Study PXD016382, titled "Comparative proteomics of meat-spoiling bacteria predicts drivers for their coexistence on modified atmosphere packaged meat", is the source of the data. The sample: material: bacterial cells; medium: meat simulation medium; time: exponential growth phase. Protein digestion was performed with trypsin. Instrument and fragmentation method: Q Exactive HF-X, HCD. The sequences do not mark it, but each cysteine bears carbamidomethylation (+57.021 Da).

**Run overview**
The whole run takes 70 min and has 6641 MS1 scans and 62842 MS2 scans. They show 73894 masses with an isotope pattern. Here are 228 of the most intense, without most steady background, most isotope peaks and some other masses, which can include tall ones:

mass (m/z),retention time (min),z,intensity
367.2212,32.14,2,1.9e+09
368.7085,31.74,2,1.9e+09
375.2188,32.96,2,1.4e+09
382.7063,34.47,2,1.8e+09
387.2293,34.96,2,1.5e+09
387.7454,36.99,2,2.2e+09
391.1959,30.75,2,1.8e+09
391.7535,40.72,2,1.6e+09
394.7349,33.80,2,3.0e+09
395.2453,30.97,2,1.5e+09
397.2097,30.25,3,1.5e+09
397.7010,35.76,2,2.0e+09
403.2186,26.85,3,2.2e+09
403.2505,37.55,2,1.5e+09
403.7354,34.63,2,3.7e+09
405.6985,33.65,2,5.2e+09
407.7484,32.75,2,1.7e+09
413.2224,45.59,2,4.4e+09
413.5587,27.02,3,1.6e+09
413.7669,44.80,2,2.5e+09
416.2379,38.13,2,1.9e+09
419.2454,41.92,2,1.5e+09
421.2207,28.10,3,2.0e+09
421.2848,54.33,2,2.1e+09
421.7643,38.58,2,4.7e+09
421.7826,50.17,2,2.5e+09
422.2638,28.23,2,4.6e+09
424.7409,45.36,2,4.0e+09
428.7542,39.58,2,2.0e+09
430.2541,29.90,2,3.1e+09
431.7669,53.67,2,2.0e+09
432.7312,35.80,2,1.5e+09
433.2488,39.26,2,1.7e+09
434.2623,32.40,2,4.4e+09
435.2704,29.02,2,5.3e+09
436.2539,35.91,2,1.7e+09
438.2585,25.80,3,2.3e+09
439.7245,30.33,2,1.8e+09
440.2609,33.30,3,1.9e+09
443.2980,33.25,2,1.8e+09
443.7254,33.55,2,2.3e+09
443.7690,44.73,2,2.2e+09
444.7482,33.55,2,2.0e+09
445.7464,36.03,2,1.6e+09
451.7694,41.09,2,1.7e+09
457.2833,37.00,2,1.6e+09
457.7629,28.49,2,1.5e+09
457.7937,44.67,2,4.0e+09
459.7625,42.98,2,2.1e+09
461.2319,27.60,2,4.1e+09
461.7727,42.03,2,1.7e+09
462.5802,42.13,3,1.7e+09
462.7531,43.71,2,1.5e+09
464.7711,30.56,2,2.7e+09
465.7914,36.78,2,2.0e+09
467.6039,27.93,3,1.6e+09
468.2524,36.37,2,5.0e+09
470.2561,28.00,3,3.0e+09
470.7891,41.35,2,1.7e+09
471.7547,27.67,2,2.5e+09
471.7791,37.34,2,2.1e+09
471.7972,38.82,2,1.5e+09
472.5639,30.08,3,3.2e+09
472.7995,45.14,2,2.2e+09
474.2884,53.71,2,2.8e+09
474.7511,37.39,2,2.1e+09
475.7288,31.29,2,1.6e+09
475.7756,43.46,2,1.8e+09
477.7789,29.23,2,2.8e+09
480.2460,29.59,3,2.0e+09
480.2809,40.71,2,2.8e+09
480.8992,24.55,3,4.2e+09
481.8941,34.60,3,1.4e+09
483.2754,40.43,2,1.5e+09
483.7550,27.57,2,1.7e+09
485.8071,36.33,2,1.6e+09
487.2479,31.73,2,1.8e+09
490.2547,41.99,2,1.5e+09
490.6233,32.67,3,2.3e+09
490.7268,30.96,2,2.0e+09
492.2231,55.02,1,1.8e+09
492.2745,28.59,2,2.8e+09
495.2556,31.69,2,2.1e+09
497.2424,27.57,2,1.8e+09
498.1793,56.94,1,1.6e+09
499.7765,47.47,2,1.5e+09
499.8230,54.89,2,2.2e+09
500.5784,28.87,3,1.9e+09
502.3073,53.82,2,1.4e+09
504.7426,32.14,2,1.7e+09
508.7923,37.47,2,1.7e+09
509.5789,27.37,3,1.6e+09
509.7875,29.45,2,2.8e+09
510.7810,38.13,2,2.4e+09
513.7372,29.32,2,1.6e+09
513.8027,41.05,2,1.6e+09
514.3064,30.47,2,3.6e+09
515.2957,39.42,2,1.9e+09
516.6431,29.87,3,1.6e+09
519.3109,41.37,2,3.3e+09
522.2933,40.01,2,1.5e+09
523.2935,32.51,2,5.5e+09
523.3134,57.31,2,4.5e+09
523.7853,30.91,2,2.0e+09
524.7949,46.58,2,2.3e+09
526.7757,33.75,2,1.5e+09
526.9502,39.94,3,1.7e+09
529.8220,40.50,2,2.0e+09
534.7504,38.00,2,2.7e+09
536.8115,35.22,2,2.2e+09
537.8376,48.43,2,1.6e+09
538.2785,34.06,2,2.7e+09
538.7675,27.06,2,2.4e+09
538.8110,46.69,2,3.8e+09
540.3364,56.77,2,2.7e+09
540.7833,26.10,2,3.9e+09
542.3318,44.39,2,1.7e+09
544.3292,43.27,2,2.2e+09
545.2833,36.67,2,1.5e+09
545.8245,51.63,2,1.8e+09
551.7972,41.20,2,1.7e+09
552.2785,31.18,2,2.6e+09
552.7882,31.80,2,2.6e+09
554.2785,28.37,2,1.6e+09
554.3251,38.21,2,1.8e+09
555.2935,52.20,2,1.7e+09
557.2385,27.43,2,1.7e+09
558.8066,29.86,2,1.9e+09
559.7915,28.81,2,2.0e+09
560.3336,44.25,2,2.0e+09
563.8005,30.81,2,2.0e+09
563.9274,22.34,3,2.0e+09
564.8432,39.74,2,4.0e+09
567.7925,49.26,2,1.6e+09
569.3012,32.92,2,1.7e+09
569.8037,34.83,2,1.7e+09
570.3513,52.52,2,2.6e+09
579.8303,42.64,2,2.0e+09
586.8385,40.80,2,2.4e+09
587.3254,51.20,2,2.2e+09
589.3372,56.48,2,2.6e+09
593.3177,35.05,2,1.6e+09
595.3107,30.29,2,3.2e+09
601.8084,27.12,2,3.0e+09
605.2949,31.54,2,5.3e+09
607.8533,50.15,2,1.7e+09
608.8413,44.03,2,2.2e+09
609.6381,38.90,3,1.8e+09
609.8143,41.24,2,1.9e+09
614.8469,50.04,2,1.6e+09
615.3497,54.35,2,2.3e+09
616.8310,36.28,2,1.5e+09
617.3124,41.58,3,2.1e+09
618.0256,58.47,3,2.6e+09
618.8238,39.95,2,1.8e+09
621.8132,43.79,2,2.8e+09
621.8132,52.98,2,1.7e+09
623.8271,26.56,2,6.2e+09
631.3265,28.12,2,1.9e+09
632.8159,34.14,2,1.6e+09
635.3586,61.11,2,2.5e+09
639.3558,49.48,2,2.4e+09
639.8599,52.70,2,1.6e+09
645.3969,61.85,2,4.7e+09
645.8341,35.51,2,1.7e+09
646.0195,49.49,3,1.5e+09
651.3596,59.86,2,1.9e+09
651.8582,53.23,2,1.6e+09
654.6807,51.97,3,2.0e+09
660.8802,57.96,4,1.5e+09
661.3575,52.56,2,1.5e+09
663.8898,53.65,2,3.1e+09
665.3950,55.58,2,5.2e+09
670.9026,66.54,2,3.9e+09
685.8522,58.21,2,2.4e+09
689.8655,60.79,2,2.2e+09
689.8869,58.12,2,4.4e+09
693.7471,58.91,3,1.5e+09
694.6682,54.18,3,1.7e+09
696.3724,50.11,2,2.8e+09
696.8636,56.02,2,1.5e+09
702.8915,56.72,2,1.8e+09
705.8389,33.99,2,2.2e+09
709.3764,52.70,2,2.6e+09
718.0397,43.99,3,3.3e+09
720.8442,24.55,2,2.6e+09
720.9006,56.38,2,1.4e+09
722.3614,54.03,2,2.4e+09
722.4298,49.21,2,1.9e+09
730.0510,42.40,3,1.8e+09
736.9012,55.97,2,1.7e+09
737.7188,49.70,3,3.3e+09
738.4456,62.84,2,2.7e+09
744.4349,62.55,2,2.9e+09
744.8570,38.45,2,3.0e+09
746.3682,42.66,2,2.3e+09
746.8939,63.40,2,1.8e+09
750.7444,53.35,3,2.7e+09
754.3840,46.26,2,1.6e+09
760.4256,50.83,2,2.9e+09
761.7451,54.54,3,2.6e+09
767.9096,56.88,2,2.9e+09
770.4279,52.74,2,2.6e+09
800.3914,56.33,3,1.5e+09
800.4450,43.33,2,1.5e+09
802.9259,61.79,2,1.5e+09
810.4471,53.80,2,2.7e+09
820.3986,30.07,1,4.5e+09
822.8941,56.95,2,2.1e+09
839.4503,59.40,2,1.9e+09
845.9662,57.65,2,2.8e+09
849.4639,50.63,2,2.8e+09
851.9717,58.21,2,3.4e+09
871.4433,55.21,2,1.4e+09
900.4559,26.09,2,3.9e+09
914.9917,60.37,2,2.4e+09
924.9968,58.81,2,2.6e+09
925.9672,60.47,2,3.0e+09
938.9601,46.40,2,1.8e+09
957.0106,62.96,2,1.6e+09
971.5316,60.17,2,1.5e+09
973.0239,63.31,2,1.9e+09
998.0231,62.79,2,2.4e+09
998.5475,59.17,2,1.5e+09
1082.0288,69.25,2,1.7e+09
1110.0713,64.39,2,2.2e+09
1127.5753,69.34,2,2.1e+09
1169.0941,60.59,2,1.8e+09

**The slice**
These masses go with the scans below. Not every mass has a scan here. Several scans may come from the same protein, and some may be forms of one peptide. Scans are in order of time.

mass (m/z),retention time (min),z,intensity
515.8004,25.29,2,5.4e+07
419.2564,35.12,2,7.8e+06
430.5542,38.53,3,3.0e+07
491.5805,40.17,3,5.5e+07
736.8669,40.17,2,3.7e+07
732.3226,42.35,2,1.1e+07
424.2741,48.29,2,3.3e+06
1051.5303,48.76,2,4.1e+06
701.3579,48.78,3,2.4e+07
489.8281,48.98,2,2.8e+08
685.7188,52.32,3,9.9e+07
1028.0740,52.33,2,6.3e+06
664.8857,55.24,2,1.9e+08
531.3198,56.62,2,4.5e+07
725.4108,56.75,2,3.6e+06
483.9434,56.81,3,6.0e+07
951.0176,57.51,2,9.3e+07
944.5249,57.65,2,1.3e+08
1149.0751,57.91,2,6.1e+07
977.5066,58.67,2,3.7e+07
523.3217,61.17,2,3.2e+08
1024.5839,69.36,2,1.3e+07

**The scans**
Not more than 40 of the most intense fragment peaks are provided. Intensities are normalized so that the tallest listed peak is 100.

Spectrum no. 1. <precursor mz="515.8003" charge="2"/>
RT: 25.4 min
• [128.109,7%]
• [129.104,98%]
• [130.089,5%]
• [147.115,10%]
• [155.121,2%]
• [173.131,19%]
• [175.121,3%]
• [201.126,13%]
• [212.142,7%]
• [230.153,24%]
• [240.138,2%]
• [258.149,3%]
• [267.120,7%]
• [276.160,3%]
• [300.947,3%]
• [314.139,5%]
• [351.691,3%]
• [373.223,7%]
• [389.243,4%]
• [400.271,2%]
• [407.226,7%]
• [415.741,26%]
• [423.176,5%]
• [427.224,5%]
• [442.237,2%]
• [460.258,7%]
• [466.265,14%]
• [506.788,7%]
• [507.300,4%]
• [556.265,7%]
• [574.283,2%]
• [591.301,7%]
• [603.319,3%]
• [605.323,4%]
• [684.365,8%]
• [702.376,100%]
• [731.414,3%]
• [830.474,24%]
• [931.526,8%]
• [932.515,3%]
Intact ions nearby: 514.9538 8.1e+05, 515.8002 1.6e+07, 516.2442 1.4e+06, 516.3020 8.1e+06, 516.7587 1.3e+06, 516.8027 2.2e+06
Interpreted peaks:
y(1)-H2O: 129.104
y(1)-NH3: 130.089
y(1): 147.115
a(2): 173.131
b(2): 201.126
int TK-H2O: 212.142
int TK: 230.153
y(2)-H2O: 258.149
y(2): 276.160
int PSE: 314.139
y(6)^2+: 351.691
y(3): 389.243
y(7)-NH3^2+: 407.226
y(7)^2+: 415.741
int PSEL: 427.224
int KPSE: 442.237
y(8)^2+: 466.265
y(5): 605.323
y(6)-H2O: 684.365
y(6): 702.376
y(7): 830.474
y(8): 931.526
Call: VTKPSELEK
Certainty: 99%

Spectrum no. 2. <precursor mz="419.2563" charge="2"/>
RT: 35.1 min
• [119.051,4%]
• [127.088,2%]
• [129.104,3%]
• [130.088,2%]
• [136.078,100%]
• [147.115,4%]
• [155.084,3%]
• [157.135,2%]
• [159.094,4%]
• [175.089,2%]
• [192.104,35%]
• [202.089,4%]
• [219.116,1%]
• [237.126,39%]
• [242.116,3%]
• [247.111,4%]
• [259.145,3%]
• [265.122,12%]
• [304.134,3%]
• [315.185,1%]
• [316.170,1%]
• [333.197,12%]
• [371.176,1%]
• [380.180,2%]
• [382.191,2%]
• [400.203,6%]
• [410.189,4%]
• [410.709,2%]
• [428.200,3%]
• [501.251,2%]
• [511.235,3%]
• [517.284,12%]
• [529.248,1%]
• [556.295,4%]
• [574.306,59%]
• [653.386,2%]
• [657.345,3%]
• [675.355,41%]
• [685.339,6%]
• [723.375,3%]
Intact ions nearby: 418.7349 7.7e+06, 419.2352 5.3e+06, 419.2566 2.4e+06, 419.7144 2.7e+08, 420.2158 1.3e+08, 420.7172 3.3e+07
Interpreted peaks: none
Call: no peptide assigned

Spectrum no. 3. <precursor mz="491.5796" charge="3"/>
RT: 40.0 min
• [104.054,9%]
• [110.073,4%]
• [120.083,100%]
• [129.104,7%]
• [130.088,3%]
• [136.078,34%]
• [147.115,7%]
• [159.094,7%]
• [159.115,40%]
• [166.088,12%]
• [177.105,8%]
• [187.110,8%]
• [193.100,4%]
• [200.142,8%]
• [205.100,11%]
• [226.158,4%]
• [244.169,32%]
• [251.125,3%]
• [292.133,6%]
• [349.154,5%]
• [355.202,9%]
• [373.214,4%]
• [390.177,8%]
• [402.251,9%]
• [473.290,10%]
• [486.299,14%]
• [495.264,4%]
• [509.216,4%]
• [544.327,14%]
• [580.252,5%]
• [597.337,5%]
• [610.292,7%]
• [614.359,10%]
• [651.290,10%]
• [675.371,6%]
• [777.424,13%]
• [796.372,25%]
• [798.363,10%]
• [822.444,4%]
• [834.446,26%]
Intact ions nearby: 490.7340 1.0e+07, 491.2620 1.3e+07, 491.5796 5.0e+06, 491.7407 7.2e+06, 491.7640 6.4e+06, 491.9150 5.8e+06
Interpreted peaks:
imm M: 104.054
imm H: 110.073
imm F: 120.083
y(4): 402.251
y(5): 473.290
b(4): 509.216
y(6): 544.327
b(5): 580.252
b(6): 651.290
y(7): 675.371
b(7): 798.363
y(8): 822.444
Call: HEQNAAFMAAGIGR
Certainty: 99%
Probable co-eluting peptide: FGYQIEPK, 2+, precursor 491.26. Ions: y(1) 147.115, b(2) 205.100, y(2) 244.169, y(3) 373.214, y(4) 486.299, y(5) 614.359, y(6) 777.424, y(7) 834.446

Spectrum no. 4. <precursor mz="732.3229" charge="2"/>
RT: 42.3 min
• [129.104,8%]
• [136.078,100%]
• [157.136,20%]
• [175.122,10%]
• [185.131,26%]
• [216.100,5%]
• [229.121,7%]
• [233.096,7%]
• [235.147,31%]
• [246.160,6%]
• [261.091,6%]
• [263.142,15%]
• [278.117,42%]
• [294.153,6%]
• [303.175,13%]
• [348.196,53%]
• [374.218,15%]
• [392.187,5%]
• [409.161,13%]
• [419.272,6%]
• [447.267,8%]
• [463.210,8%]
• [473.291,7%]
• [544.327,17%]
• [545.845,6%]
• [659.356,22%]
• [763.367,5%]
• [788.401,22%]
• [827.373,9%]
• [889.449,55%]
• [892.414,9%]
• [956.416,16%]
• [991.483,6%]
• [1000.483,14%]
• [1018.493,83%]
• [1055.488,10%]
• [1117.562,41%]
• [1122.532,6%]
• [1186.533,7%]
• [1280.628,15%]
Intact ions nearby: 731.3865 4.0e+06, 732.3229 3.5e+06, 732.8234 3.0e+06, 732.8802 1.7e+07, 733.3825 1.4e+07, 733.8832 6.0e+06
Interpreted peaks:
y(1)-H2O: 129.104
imm Y: 136.078
b(2)-NH3: 261.091
b(2): 278.117
y(2): 294.153
b(3): 409.161
y(6): 827.373
y(7)-CH4SO: 892.414
y(7): 956.416
y(8)-CH4SO: 991.483
y(8): 1055.488
y(9)-CH4SO: 1122.532
y(9): 1186.533
Call: YNMVEFQEEM[+15.9949]K
Certainty: 99%
Probable co-eluting peptide: ALYVETEDAVQAR, 2+, precursor 732.88. Ions: y(1) 175.122, b(2) 185.131, y(2) 246.160, b(3) 348.196, y(3) 374.218, b(4) 447.267, y(4) 473.291, y(5) 544.327, y(6) 659.356, y(7) 788.401, y(8) 889.449, y(9) 1018.493, y(10) 1117.562, y(11) 1280.628

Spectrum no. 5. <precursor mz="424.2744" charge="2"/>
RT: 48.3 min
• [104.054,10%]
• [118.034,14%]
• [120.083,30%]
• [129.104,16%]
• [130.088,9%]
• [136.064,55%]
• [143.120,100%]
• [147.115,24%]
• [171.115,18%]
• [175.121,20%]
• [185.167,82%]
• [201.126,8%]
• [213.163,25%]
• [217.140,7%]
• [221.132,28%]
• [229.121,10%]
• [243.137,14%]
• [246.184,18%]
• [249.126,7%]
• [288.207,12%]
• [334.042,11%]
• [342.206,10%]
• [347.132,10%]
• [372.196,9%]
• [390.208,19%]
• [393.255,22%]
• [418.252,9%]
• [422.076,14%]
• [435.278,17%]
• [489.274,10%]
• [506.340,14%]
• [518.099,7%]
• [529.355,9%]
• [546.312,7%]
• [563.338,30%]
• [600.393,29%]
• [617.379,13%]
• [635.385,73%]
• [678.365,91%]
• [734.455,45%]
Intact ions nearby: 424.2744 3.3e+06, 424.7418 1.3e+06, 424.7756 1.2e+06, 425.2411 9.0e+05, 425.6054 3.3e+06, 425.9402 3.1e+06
Interpreted peaks:
imm F: 120.083
y(1)-H2O: 129.104
y(1)-NH3: 130.088
y(1): 147.115
a(2): 185.167
b(2): 213.163
b(3): 342.206
b(4): 489.274
y(4): 506.340
y(5)-H2O: 617.379
y(5): 635.385
y(6): 734.455
Call: LVEFVLK
Certainty: 60%
Other contenders: LIDLFVK (35%)

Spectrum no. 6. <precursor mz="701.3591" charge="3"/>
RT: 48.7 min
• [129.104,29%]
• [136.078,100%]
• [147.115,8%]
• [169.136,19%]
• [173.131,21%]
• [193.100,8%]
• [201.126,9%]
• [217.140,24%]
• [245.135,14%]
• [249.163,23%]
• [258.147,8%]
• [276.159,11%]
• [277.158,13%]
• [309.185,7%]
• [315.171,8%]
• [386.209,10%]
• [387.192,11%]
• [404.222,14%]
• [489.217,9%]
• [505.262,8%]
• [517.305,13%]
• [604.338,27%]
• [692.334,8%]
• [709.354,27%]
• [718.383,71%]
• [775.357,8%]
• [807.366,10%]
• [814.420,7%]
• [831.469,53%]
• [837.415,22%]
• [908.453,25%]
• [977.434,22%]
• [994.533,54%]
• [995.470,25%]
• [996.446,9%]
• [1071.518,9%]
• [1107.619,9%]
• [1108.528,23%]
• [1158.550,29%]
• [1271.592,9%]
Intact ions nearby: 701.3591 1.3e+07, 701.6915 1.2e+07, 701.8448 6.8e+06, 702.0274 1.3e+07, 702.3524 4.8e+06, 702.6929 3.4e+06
Interpreted peaks:
y(1)-H2O: 129.104
imm Y: 136.078
y(1): 147.115
int SL-CO: 173.131
a(2): 193.100
int SL: 201.126
int LY-CO: 249.163
y(2)-H2O: 258.147
y(2): 276.159
int LY: 277.158
int LNS: 315.171
y(3)-H2O: 386.209
y(3)-NH3: 387.192
y(3): 404.222
b(9)-H2O^2+: 489.217
y(4): 517.305
y(5): 604.338
b(6): 692.334
y(6): 718.383
b(7): 807.366
y(7): 831.469
b(9)-H2O: 977.434
y(8): 994.533
y(9): 1107.619
b(10): 1108.528
b(11): 1271.592
Call: GYKLDDDSTLYLNSLQEK
Certainty: 99%
Probable co-eluting peptide: IMSYAQGFAQMR, 2+, precursor 701.84. Ions: b(2) 245.135, y(4) 505.262, y(6) 709.354, y(7) 837.415, y(8) 908.453, y(9) 1071.518, y(10) 1158.550

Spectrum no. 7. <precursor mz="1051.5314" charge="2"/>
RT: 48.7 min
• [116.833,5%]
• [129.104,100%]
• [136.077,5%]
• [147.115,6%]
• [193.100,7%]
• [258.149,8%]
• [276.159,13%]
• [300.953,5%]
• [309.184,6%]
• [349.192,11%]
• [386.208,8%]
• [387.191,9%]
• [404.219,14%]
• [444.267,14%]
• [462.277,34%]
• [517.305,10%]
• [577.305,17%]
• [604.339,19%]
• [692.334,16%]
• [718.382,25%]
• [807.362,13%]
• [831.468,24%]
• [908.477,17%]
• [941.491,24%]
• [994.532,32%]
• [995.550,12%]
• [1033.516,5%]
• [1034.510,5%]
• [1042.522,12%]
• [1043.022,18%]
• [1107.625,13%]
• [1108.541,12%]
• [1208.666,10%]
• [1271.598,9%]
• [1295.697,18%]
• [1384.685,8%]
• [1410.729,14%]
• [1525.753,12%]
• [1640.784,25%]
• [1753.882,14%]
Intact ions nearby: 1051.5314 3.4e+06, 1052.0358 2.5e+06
The same neutral mass as scan 6, at another charge and at about the same time. Shared peaks include scan 6's y(2), y(3), y(4), y(5), y(6), y(7), y(8) and y(9).
Interpreted peaks:
y(1)-H2O: 129.104
imm Y: 136.077
y(1): 147.115
a(2): 193.100
y(2)-H2O: 258.149
y(2): 276.159
b(3): 349.192
y(3)-H2O: 386.208
y(3)-NH3: 387.191
y(3): 404.219
b(4)-H2O: 444.267
b(4): 462.277
y(4): 517.305
b(5): 577.305
y(5): 604.339
b(6): 692.334
y(6): 718.382
b(7): 807.362
y(7): 831.468
y(16)^2+: 941.491
y(8): 994.532
prec-H2O^2+: 1042.522
prec-NH3^2+: 1043.022
y(9): 1107.625
y(10): 1208.666
b(11): 1271.598
y(11): 1295.697
b(12): 1384.685
y(12): 1410.729
y(13): 1525.753
y(14): 1640.784
y(15): 1753.882
Call: GYKLDDDSTLYLNSLQEK
Certainty: 99%

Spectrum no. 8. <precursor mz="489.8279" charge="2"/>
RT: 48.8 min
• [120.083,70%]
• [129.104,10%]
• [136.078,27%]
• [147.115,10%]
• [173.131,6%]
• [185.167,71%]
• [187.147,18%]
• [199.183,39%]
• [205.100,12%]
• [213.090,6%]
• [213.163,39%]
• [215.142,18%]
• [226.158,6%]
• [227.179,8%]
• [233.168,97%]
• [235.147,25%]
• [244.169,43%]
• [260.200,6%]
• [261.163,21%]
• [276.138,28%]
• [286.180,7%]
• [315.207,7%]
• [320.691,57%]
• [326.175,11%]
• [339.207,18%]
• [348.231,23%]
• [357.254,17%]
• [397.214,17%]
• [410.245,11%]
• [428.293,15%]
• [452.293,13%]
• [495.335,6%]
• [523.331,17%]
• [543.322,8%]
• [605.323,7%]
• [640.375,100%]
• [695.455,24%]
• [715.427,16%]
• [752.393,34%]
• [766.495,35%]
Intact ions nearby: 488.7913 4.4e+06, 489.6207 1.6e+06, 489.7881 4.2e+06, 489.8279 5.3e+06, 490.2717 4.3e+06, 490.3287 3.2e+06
Interpreted peaks:
y(1)-H2O: 129.104
y(1): 147.115
a(2): 185.167
b(2): 213.163
y(2)-H2O: 226.158
y(2): 244.169
int PLQ: 339.207
y(6)^2+: 348.231
y(3): 357.254
int APLQ: 410.245
int PLQI: 452.293
y(6): 695.455
y(7): 766.495
Call: VIAPLQIPK
Certainty: 99%

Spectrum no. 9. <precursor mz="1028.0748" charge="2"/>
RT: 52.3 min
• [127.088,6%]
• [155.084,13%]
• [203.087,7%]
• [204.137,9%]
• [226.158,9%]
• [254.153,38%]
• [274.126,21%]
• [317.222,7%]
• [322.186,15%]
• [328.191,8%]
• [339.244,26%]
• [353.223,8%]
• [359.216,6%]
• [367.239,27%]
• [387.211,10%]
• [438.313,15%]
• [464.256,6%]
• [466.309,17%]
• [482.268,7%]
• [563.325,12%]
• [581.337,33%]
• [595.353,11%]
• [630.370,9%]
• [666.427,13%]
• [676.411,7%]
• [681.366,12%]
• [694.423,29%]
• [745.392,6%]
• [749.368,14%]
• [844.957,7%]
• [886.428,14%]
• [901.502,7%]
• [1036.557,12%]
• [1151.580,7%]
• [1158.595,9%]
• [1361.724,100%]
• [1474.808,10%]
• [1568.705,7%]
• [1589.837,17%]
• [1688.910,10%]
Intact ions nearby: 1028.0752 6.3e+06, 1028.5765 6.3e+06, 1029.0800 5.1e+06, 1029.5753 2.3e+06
Interpreted peaks:
a(2): 127.088
b(2): 155.084
y(2): 204.137
a(3): 226.158
b(3): 254.153
y(3): 317.222
int IVD: 328.191
a(4): 339.244
b(4): 367.239
a(5): 438.313
b(5): 466.309
b(6)-H2O: 563.325
b(6): 581.337
y(6): 630.370
a(7): 666.427
b(7)-H2O: 676.411
y(12)^2+: 681.366
b(7): 694.423
y(7): 745.392
y(15)^2+: 844.957
y(16)^2+: 901.502
y(9): 1036.557
y(10): 1151.580
y(12): 1361.724
y(13): 1474.808
y(14): 1589.837
y(15): 1688.910
Call: GPVIVDIPIDYKDNQALGK
Certainty: 99%

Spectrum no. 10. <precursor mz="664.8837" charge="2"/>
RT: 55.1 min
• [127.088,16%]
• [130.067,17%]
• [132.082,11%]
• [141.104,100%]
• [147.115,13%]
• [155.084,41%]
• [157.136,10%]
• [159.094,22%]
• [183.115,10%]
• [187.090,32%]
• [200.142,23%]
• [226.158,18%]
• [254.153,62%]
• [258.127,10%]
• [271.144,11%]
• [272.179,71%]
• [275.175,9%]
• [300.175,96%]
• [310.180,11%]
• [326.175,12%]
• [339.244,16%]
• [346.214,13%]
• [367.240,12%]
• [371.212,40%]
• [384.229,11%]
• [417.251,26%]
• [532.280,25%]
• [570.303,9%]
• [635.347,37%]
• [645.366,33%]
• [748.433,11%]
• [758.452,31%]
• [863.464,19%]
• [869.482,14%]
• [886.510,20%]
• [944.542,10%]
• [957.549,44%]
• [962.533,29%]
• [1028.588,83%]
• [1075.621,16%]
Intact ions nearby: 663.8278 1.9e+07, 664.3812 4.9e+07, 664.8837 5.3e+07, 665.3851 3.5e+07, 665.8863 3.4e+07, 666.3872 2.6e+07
Against scan 9, the neutral mass is about 726.38 Da lighter. Shared peaks include that scan's b(2), b(3) and b(4). Moved by the same mass: scan 9's y(9) to 310.180 (y(2) here), y(12) to 635.347 (y(5) here), y(13) to 748.433 (y(6) here), y(14) to 863.464 (y(7) here), y(15) to 962.533 (y(8) here).
Interpreted peaks:
a(2): 127.088
y(1): 147.115
b(2): 155.084
a(3): 226.158
b(3): 254.153
y(2): 310.180
int DIP: 326.175
a(4): 339.244
b(4): 367.240
y(5): 635.347
y(6): 748.433
y(7): 863.464
y(8): 962.533
y(9): 1075.621
Call: GPVIVDIPIDYK
Certainty: 99%

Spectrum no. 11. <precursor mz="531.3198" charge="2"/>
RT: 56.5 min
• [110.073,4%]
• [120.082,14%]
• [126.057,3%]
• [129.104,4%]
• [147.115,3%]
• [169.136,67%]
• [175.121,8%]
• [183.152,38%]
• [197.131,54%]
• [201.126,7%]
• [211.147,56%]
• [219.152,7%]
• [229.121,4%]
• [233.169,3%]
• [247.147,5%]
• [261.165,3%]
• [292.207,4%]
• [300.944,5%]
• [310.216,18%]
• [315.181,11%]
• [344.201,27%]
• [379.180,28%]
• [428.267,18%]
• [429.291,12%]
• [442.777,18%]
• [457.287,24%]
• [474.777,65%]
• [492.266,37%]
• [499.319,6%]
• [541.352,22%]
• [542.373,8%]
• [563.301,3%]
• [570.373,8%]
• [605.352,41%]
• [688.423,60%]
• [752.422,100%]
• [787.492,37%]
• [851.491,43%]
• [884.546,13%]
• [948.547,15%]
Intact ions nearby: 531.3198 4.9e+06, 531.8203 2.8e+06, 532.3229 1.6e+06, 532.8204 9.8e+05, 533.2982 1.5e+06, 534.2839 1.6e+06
Interpreted peaks:
imm F: 120.082
int PV-CO: 169.136
y(1): 175.121
a(2): 183.152
int PV: 197.131
b(2): 211.147
int VF-CO: 219.152
int FL-CO: 233.169
int VF: 247.147
int FL: 261.165
b(3)-H2O: 292.207
b(3): 310.216
y(3)-CH4SO: 315.181
int PVF: 344.201
y(3): 379.180
y(4)-CH4SO: 428.267
a(4): 429.291
y(8)-CH4SO^2+: 442.777
b(4): 457.287
y(8)^2+: 474.777
y(4): 492.266
prec-CH4SO^2+: 499.319
y(5)-CH4SO: 541.352
a(5): 542.373
b(5): 570.373
y(5): 605.352
y(6)-CH4SO: 688.423
y(6): 752.422
y(7)-CH4SO: 787.492
y(7): 851.491
y(8)-CH4SO: 884.546
y(8): 948.547
Call: LPVFLLGM[+15.9949]R
Certainty: 99%

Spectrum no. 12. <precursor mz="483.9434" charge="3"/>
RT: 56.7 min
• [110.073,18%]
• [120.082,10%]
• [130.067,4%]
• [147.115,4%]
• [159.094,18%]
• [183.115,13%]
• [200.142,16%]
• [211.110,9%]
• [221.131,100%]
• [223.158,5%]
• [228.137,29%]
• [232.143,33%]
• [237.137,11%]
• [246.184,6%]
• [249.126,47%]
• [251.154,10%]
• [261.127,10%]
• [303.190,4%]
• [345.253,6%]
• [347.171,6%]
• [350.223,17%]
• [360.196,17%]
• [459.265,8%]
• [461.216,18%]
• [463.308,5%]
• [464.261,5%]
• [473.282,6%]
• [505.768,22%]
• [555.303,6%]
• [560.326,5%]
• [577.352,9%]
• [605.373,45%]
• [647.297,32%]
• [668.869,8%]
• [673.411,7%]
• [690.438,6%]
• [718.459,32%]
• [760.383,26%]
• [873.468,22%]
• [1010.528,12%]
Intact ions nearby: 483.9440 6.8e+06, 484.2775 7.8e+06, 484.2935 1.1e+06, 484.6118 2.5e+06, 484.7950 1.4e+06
Interpreted peaks:
imm H: 110.073
imm W: 159.094
a(2): 200.142
b(2)-NH3: 211.110
int HL-CO: 223.158
b(2): 228.137
y(2): 232.143
int VH: 237.137
int HL: 251.154
y(3): 347.171
int IVH: 350.223
y(4): 461.216
int IVHL: 463.308
y(8)^2+: 505.768
y(9)^2+: 555.303
b(5)-NH3: 560.326
b(5): 577.352
y(5): 647.297
y(11)^2+: 668.869
b(6)-NH3: 673.411
b(6): 690.438
y(6): 760.383
y(7): 873.468
y(8): 1010.528
Call: LNIVHLIWNDGR
Certainty: 99%

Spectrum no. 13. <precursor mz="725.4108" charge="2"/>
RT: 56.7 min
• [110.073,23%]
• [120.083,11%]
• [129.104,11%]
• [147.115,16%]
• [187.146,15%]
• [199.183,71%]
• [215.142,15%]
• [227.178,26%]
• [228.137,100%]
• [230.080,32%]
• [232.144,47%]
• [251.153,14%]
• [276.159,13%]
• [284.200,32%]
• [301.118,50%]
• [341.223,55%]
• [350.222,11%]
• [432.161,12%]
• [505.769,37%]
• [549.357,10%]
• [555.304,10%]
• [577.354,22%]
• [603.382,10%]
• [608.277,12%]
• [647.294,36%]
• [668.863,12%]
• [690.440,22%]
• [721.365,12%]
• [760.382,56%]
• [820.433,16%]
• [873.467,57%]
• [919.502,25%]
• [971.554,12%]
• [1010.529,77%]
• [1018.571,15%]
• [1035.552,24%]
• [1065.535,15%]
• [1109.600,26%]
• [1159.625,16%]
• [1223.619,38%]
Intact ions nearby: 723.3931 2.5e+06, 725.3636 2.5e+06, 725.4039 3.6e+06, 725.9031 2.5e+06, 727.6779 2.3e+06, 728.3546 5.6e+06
Same neutral mass as scan 12, at another charge and at about the same time. The peaks in common include that scan's y(2), y(5), y(6), y(7), y(8), y(8)^2+, y(9)^2+ and y(11)^2+.
Interpreted peaks:
imm H: 110.073
int LI-CO: 199.183
int LI: 227.178
b(2): 228.137
int ND: 230.080
y(2): 232.144
int HL: 251.153
b(3): 341.223
int IVH: 350.222
y(8)^2+: 505.769
a(5): 549.357
y(9)^2+: 555.304
b(5): 577.354
y(5): 647.294
y(11)^2+: 668.863
b(6): 690.440
y(6): 760.382
y(7): 873.467
y(8): 1010.529
y(9): 1109.600
Call: LNIVHLIWNDGR
Certainty: 99%

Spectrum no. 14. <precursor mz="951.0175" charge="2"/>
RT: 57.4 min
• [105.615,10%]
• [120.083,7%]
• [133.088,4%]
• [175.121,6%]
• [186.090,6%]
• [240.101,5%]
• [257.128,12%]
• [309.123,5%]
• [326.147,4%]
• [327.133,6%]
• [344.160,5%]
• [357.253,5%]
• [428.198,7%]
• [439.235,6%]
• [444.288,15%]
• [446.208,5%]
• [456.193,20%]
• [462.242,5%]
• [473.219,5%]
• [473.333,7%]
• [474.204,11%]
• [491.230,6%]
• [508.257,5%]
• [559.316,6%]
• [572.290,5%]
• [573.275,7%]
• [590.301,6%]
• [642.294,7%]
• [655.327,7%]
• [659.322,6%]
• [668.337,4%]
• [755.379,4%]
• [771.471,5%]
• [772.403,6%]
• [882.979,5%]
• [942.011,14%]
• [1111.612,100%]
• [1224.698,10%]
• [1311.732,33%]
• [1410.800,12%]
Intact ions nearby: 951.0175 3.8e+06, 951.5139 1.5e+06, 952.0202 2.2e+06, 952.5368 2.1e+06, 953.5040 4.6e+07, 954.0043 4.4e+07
Interpreted peaks:
imm F: 120.083
b(2): 186.090
b(3)-NH3: 240.101
b(3): 257.128
b(4)-H2O: 326.147
b(4)-NH3: 327.133
b(4): 344.160
y(3): 357.253
y(4): 444.288
b(5)-H2O: 473.219
b(5)-NH3: 474.204
b(5): 491.230
y(5): 559.316
b(6)-H2O: 572.290
b(6)-NH3: 573.275
b(6): 590.301
b(7)-H2O: 659.322
int PQDVID: 668.337
y(7): 771.471
b(8)-H2O: 772.403
prec-H2O^2+: 942.011
y(10): 1111.612
y(11): 1224.698
y(12): 1311.732
y(13): 1410.800
Call: QGASFVSIPQDVIDSPIK
Certainty: 99%

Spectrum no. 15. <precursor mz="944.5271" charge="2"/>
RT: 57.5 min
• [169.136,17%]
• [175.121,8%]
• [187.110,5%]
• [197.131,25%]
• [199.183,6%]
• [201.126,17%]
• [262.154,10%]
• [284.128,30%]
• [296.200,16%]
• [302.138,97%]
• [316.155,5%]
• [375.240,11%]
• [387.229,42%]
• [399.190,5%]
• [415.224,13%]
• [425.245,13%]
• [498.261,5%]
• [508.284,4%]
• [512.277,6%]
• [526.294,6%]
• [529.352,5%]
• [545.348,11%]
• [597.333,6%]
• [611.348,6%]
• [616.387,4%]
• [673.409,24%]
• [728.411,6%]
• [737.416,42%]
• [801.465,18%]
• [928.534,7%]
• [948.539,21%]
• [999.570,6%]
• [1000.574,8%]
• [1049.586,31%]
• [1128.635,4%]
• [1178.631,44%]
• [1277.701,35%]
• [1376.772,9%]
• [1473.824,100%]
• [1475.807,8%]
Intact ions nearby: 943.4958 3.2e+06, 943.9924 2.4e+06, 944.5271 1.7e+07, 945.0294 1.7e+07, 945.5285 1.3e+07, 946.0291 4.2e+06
Interpreted peaks:
int PV-CO: 169.136
y(1): 175.121
b(2): 187.110
int PV: 197.131
int IS: 201.126
y(2): 262.154
b(3)-H2O: 284.128
int PVV: 296.200
b(3): 302.138
int SDI: 316.155
y(3): 375.240
a(4): 387.229
b(4): 415.224
int DIPV: 425.245
b(5): 512.277
int PVVET: 526.294
y(5): 545.348
b(6): 611.348
y(6): 616.387
y(7): 673.409
y(14)-H2O^2+: 728.411
y(14)^2+: 737.416
y(8): 801.465
y(9): 948.539
y(10): 1049.586
y(11): 1178.631
y(12): 1277.701
y(13): 1376.772
y(14): 1473.824
Call: VSDIPVVETFQGAGIISR
Certainty: 99%

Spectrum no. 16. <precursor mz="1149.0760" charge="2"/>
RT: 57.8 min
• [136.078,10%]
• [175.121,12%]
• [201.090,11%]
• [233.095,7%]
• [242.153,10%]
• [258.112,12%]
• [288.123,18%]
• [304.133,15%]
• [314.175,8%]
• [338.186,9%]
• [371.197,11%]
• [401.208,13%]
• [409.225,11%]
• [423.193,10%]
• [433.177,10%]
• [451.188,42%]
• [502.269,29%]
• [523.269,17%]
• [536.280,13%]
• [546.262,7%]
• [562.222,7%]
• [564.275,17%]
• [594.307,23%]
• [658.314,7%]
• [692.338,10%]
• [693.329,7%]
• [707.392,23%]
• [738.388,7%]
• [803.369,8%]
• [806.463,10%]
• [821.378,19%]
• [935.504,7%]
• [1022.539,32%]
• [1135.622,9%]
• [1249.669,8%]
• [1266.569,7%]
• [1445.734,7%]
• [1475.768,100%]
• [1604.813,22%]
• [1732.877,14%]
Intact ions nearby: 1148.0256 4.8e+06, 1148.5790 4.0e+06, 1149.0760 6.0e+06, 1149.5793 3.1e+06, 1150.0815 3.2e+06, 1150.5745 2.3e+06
Interpreted peaks:
imm Y: 136.078
y(1): 175.121
int AE: 201.090
b(2)-H2O: 233.095
int IQ: 242.153
int QE: 258.112
int SAE: 288.123
b(3)-H2O: 304.133
int AEI: 314.175
y(2): 338.186
int EIQ: 371.197
int SAEI: 401.208
y(3): 409.225
a(4): 423.193
b(4)-H2O: 433.177
b(4): 451.188
y(4): 523.269
a(5): 536.280
b(5)-H2O: 546.262
b(5): 564.275
y(5): 594.307
b(6): 692.338
y(6): 707.392
y(13)^2+: 738.388
b(7)-H2O: 803.369
y(7): 806.463
b(7): 821.378
y(8): 935.504
y(9): 1022.539
y(10): 1135.622
y(11): 1249.669
y(13): 1475.768
y(14): 1604.813
y(15): 1732.877
Call: YSAEIQEPENISEVLANAYR at M+1
Certainty: 99%

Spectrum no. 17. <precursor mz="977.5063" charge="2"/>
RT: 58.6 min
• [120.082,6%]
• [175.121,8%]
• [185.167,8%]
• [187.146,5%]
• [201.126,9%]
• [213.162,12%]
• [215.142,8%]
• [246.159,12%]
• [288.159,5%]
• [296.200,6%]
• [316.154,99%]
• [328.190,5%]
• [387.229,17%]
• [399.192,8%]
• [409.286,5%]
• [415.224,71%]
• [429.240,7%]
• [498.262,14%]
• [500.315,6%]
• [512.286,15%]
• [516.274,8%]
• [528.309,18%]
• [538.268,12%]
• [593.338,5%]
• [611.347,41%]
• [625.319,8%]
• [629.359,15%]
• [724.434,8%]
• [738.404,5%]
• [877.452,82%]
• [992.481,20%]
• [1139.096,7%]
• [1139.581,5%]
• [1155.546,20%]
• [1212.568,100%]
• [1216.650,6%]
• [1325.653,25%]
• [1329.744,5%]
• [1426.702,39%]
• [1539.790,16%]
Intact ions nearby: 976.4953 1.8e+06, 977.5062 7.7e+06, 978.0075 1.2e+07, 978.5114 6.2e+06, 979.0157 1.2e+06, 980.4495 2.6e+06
Interpreted peaks:
y(1): 175.121
int LV-CO: 185.167
int IT-CO: 187.146
int LV: 213.162
int IT: 215.142
y(2): 246.159
a(3): 288.159
b(3): 316.154
int DLV: 328.190
a(4): 387.229
b(4): 415.224
a(5): 500.315
b(5): 528.309
y(4): 538.268
b(6)-H2O: 611.347
b(6): 629.359
b(7)-H2O: 724.434
y(7): 877.452
y(8): 992.481
y(9): 1155.546
y(10): 1212.568
y(11): 1325.653
y(12): 1426.702
y(13): 1539.790
Call: SDLVITIGYDPIEYEAR
Certainty: 99%

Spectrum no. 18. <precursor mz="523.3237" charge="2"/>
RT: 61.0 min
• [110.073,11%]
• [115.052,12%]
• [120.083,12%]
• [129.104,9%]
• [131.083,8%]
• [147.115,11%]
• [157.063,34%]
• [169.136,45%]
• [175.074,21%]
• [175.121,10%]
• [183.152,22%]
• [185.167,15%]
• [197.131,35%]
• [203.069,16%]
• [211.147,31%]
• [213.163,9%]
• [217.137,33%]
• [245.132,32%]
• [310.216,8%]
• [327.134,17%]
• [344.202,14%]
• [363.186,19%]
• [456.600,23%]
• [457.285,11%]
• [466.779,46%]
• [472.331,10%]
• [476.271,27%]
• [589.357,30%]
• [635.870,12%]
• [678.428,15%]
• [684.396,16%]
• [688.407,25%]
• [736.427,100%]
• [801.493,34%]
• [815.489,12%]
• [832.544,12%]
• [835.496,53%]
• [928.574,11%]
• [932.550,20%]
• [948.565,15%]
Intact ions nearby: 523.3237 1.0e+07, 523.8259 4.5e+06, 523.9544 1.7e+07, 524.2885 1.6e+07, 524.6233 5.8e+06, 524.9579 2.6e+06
Compared with scan 11, this peptide measures about 15.99 Da lighter. Shared peaks include scan 11's b(2), b(3), b(4) and y(1). Moved by the same mass: scan 11's y(3) to 363.186, y(4) to 476.271, y(5) to 589.357, y(6) to 736.427, y(7) to 835.496.
Interpreted peaks:
imm F: 120.083
int PV-CO: 169.136
y(1): 175.121
a(2): 183.152
int PV: 197.131
b(2): 211.147
b(3): 310.216
int PVF: 344.202
y(3): 363.186
b(4): 457.285
y(8)^2+: 466.779
y(4): 476.271
y(5): 589.357
y(6): 736.427
y(7): 835.496
y(8): 932.550
Call: LPVFLLGMR
Certainty: 99%
Probable co-eluting peptide: PFITDILAR, 2+, precursor 523.31. Ions: b(2) 245.132, y(4) 472.331, y(6) 688.407, y(7) 801.493, y(8) 948.565

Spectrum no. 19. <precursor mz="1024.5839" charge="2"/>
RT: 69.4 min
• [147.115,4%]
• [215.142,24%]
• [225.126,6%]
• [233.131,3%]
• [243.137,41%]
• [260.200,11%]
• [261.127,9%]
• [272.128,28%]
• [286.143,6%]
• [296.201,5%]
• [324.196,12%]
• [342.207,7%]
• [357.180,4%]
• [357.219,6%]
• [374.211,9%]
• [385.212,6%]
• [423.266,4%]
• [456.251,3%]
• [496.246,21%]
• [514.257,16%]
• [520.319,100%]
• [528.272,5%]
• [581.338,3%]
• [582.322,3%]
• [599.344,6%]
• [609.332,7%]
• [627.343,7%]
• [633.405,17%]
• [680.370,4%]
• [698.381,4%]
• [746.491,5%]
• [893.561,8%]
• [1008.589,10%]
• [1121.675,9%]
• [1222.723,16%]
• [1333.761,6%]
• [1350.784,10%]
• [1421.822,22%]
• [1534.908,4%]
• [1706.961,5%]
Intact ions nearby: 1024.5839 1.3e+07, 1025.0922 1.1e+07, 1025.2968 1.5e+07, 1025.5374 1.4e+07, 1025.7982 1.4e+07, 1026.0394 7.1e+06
Interpreted peaks:
y(1): 147.115
a(2): 215.142
b(2)-H2O: 225.126
int PY-CO: 233.131
b(2): 243.137
y(2): 260.200
int PY: 261.127
int VGD: 272.128
int GDI: 286.143
b(3)-H2O: 324.196
b(3): 342.207
int GDIA: 357.180
int LPY: 374.211
int LVGD: 385.212
y(3): 423.266
b(5)-H2O: 496.246
b(5): 514.257
y(4): 520.319
a(6): 599.344
b(6)-H2O: 609.332
b(6): 627.343
y(5): 633.405
b(7)-H2O: 680.370
b(7): 698.381
y(6): 746.491
y(7): 893.561
y(8): 1008.589
y(9): 1121.675
y(10): 1222.723
y(11)-NH3: 1333.761
y(11): 1350.784
y(12): 1421.822
y(13): 1534.908
y(15): 1706.961
Call: ELVGDIAQTLDFLLPYLK
Certainty: 99%

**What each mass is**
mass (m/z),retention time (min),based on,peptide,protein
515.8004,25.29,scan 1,VTKPSELEK,alsS
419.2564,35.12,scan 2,not assigned,-
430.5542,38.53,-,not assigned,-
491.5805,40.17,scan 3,HEQNAAFMAAGIGR,alsS
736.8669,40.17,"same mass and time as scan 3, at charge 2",HEQNAAFMAAGIGR,alsS
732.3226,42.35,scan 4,YNMVEFQEEM[+15.9949]K,alsS
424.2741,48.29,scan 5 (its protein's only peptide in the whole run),LVEFVLK (uncertain),"ATP-dependent helicase (A0A7Z8CZW1), if the peptide is right (rests on one peptide)"
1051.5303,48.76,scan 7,GYKLDDDSTLYLNSLQEK,alsS
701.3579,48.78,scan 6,GYKLDDDSTLYLNSLQEK,alsS
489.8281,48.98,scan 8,VIAPLQIPK,alsS
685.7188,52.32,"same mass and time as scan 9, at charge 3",GPVIVDIPIDYKDNQALGK,alsS
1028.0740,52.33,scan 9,GPVIVDIPIDYKDNQALGK,alsS
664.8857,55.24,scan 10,GPVIVDIPIDYK,alsS
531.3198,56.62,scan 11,LPVFLLGM[+15.9949]R,alsS
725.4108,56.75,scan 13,LNIVHLIWNDGR,alsS
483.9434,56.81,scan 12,LNIVHLIWNDGR,alsS
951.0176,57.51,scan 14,QGASFVSIPQDVIDSPIK,alsS
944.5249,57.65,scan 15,VSDIPVVETFQGAGIISR,alsS
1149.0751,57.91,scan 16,YSAEIQEPENISEVLANAYR at M+1,alsS
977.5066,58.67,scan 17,SDLVITIGYDPIEYEAR,alsS
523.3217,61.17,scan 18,LPVFLLGMR,alsS
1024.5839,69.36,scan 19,ELVGDIAQTLDFLLPYLK,alsS

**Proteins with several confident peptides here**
- Scans 1, 3, 4, 6, 7, 8, 9, 10, 11, 12, 13, 14, 15, 16, 17, 18 and 19: 14 peptides of Acetolactate synthase AlsS (alsS, A0AAW9KDF4). These scans cover residues 51-64, 129-148, 155-172, 175-183, 204-212, 228-245, 270-286, 315-350, 460-482, 510-518 and 528-546 of its 554 residues.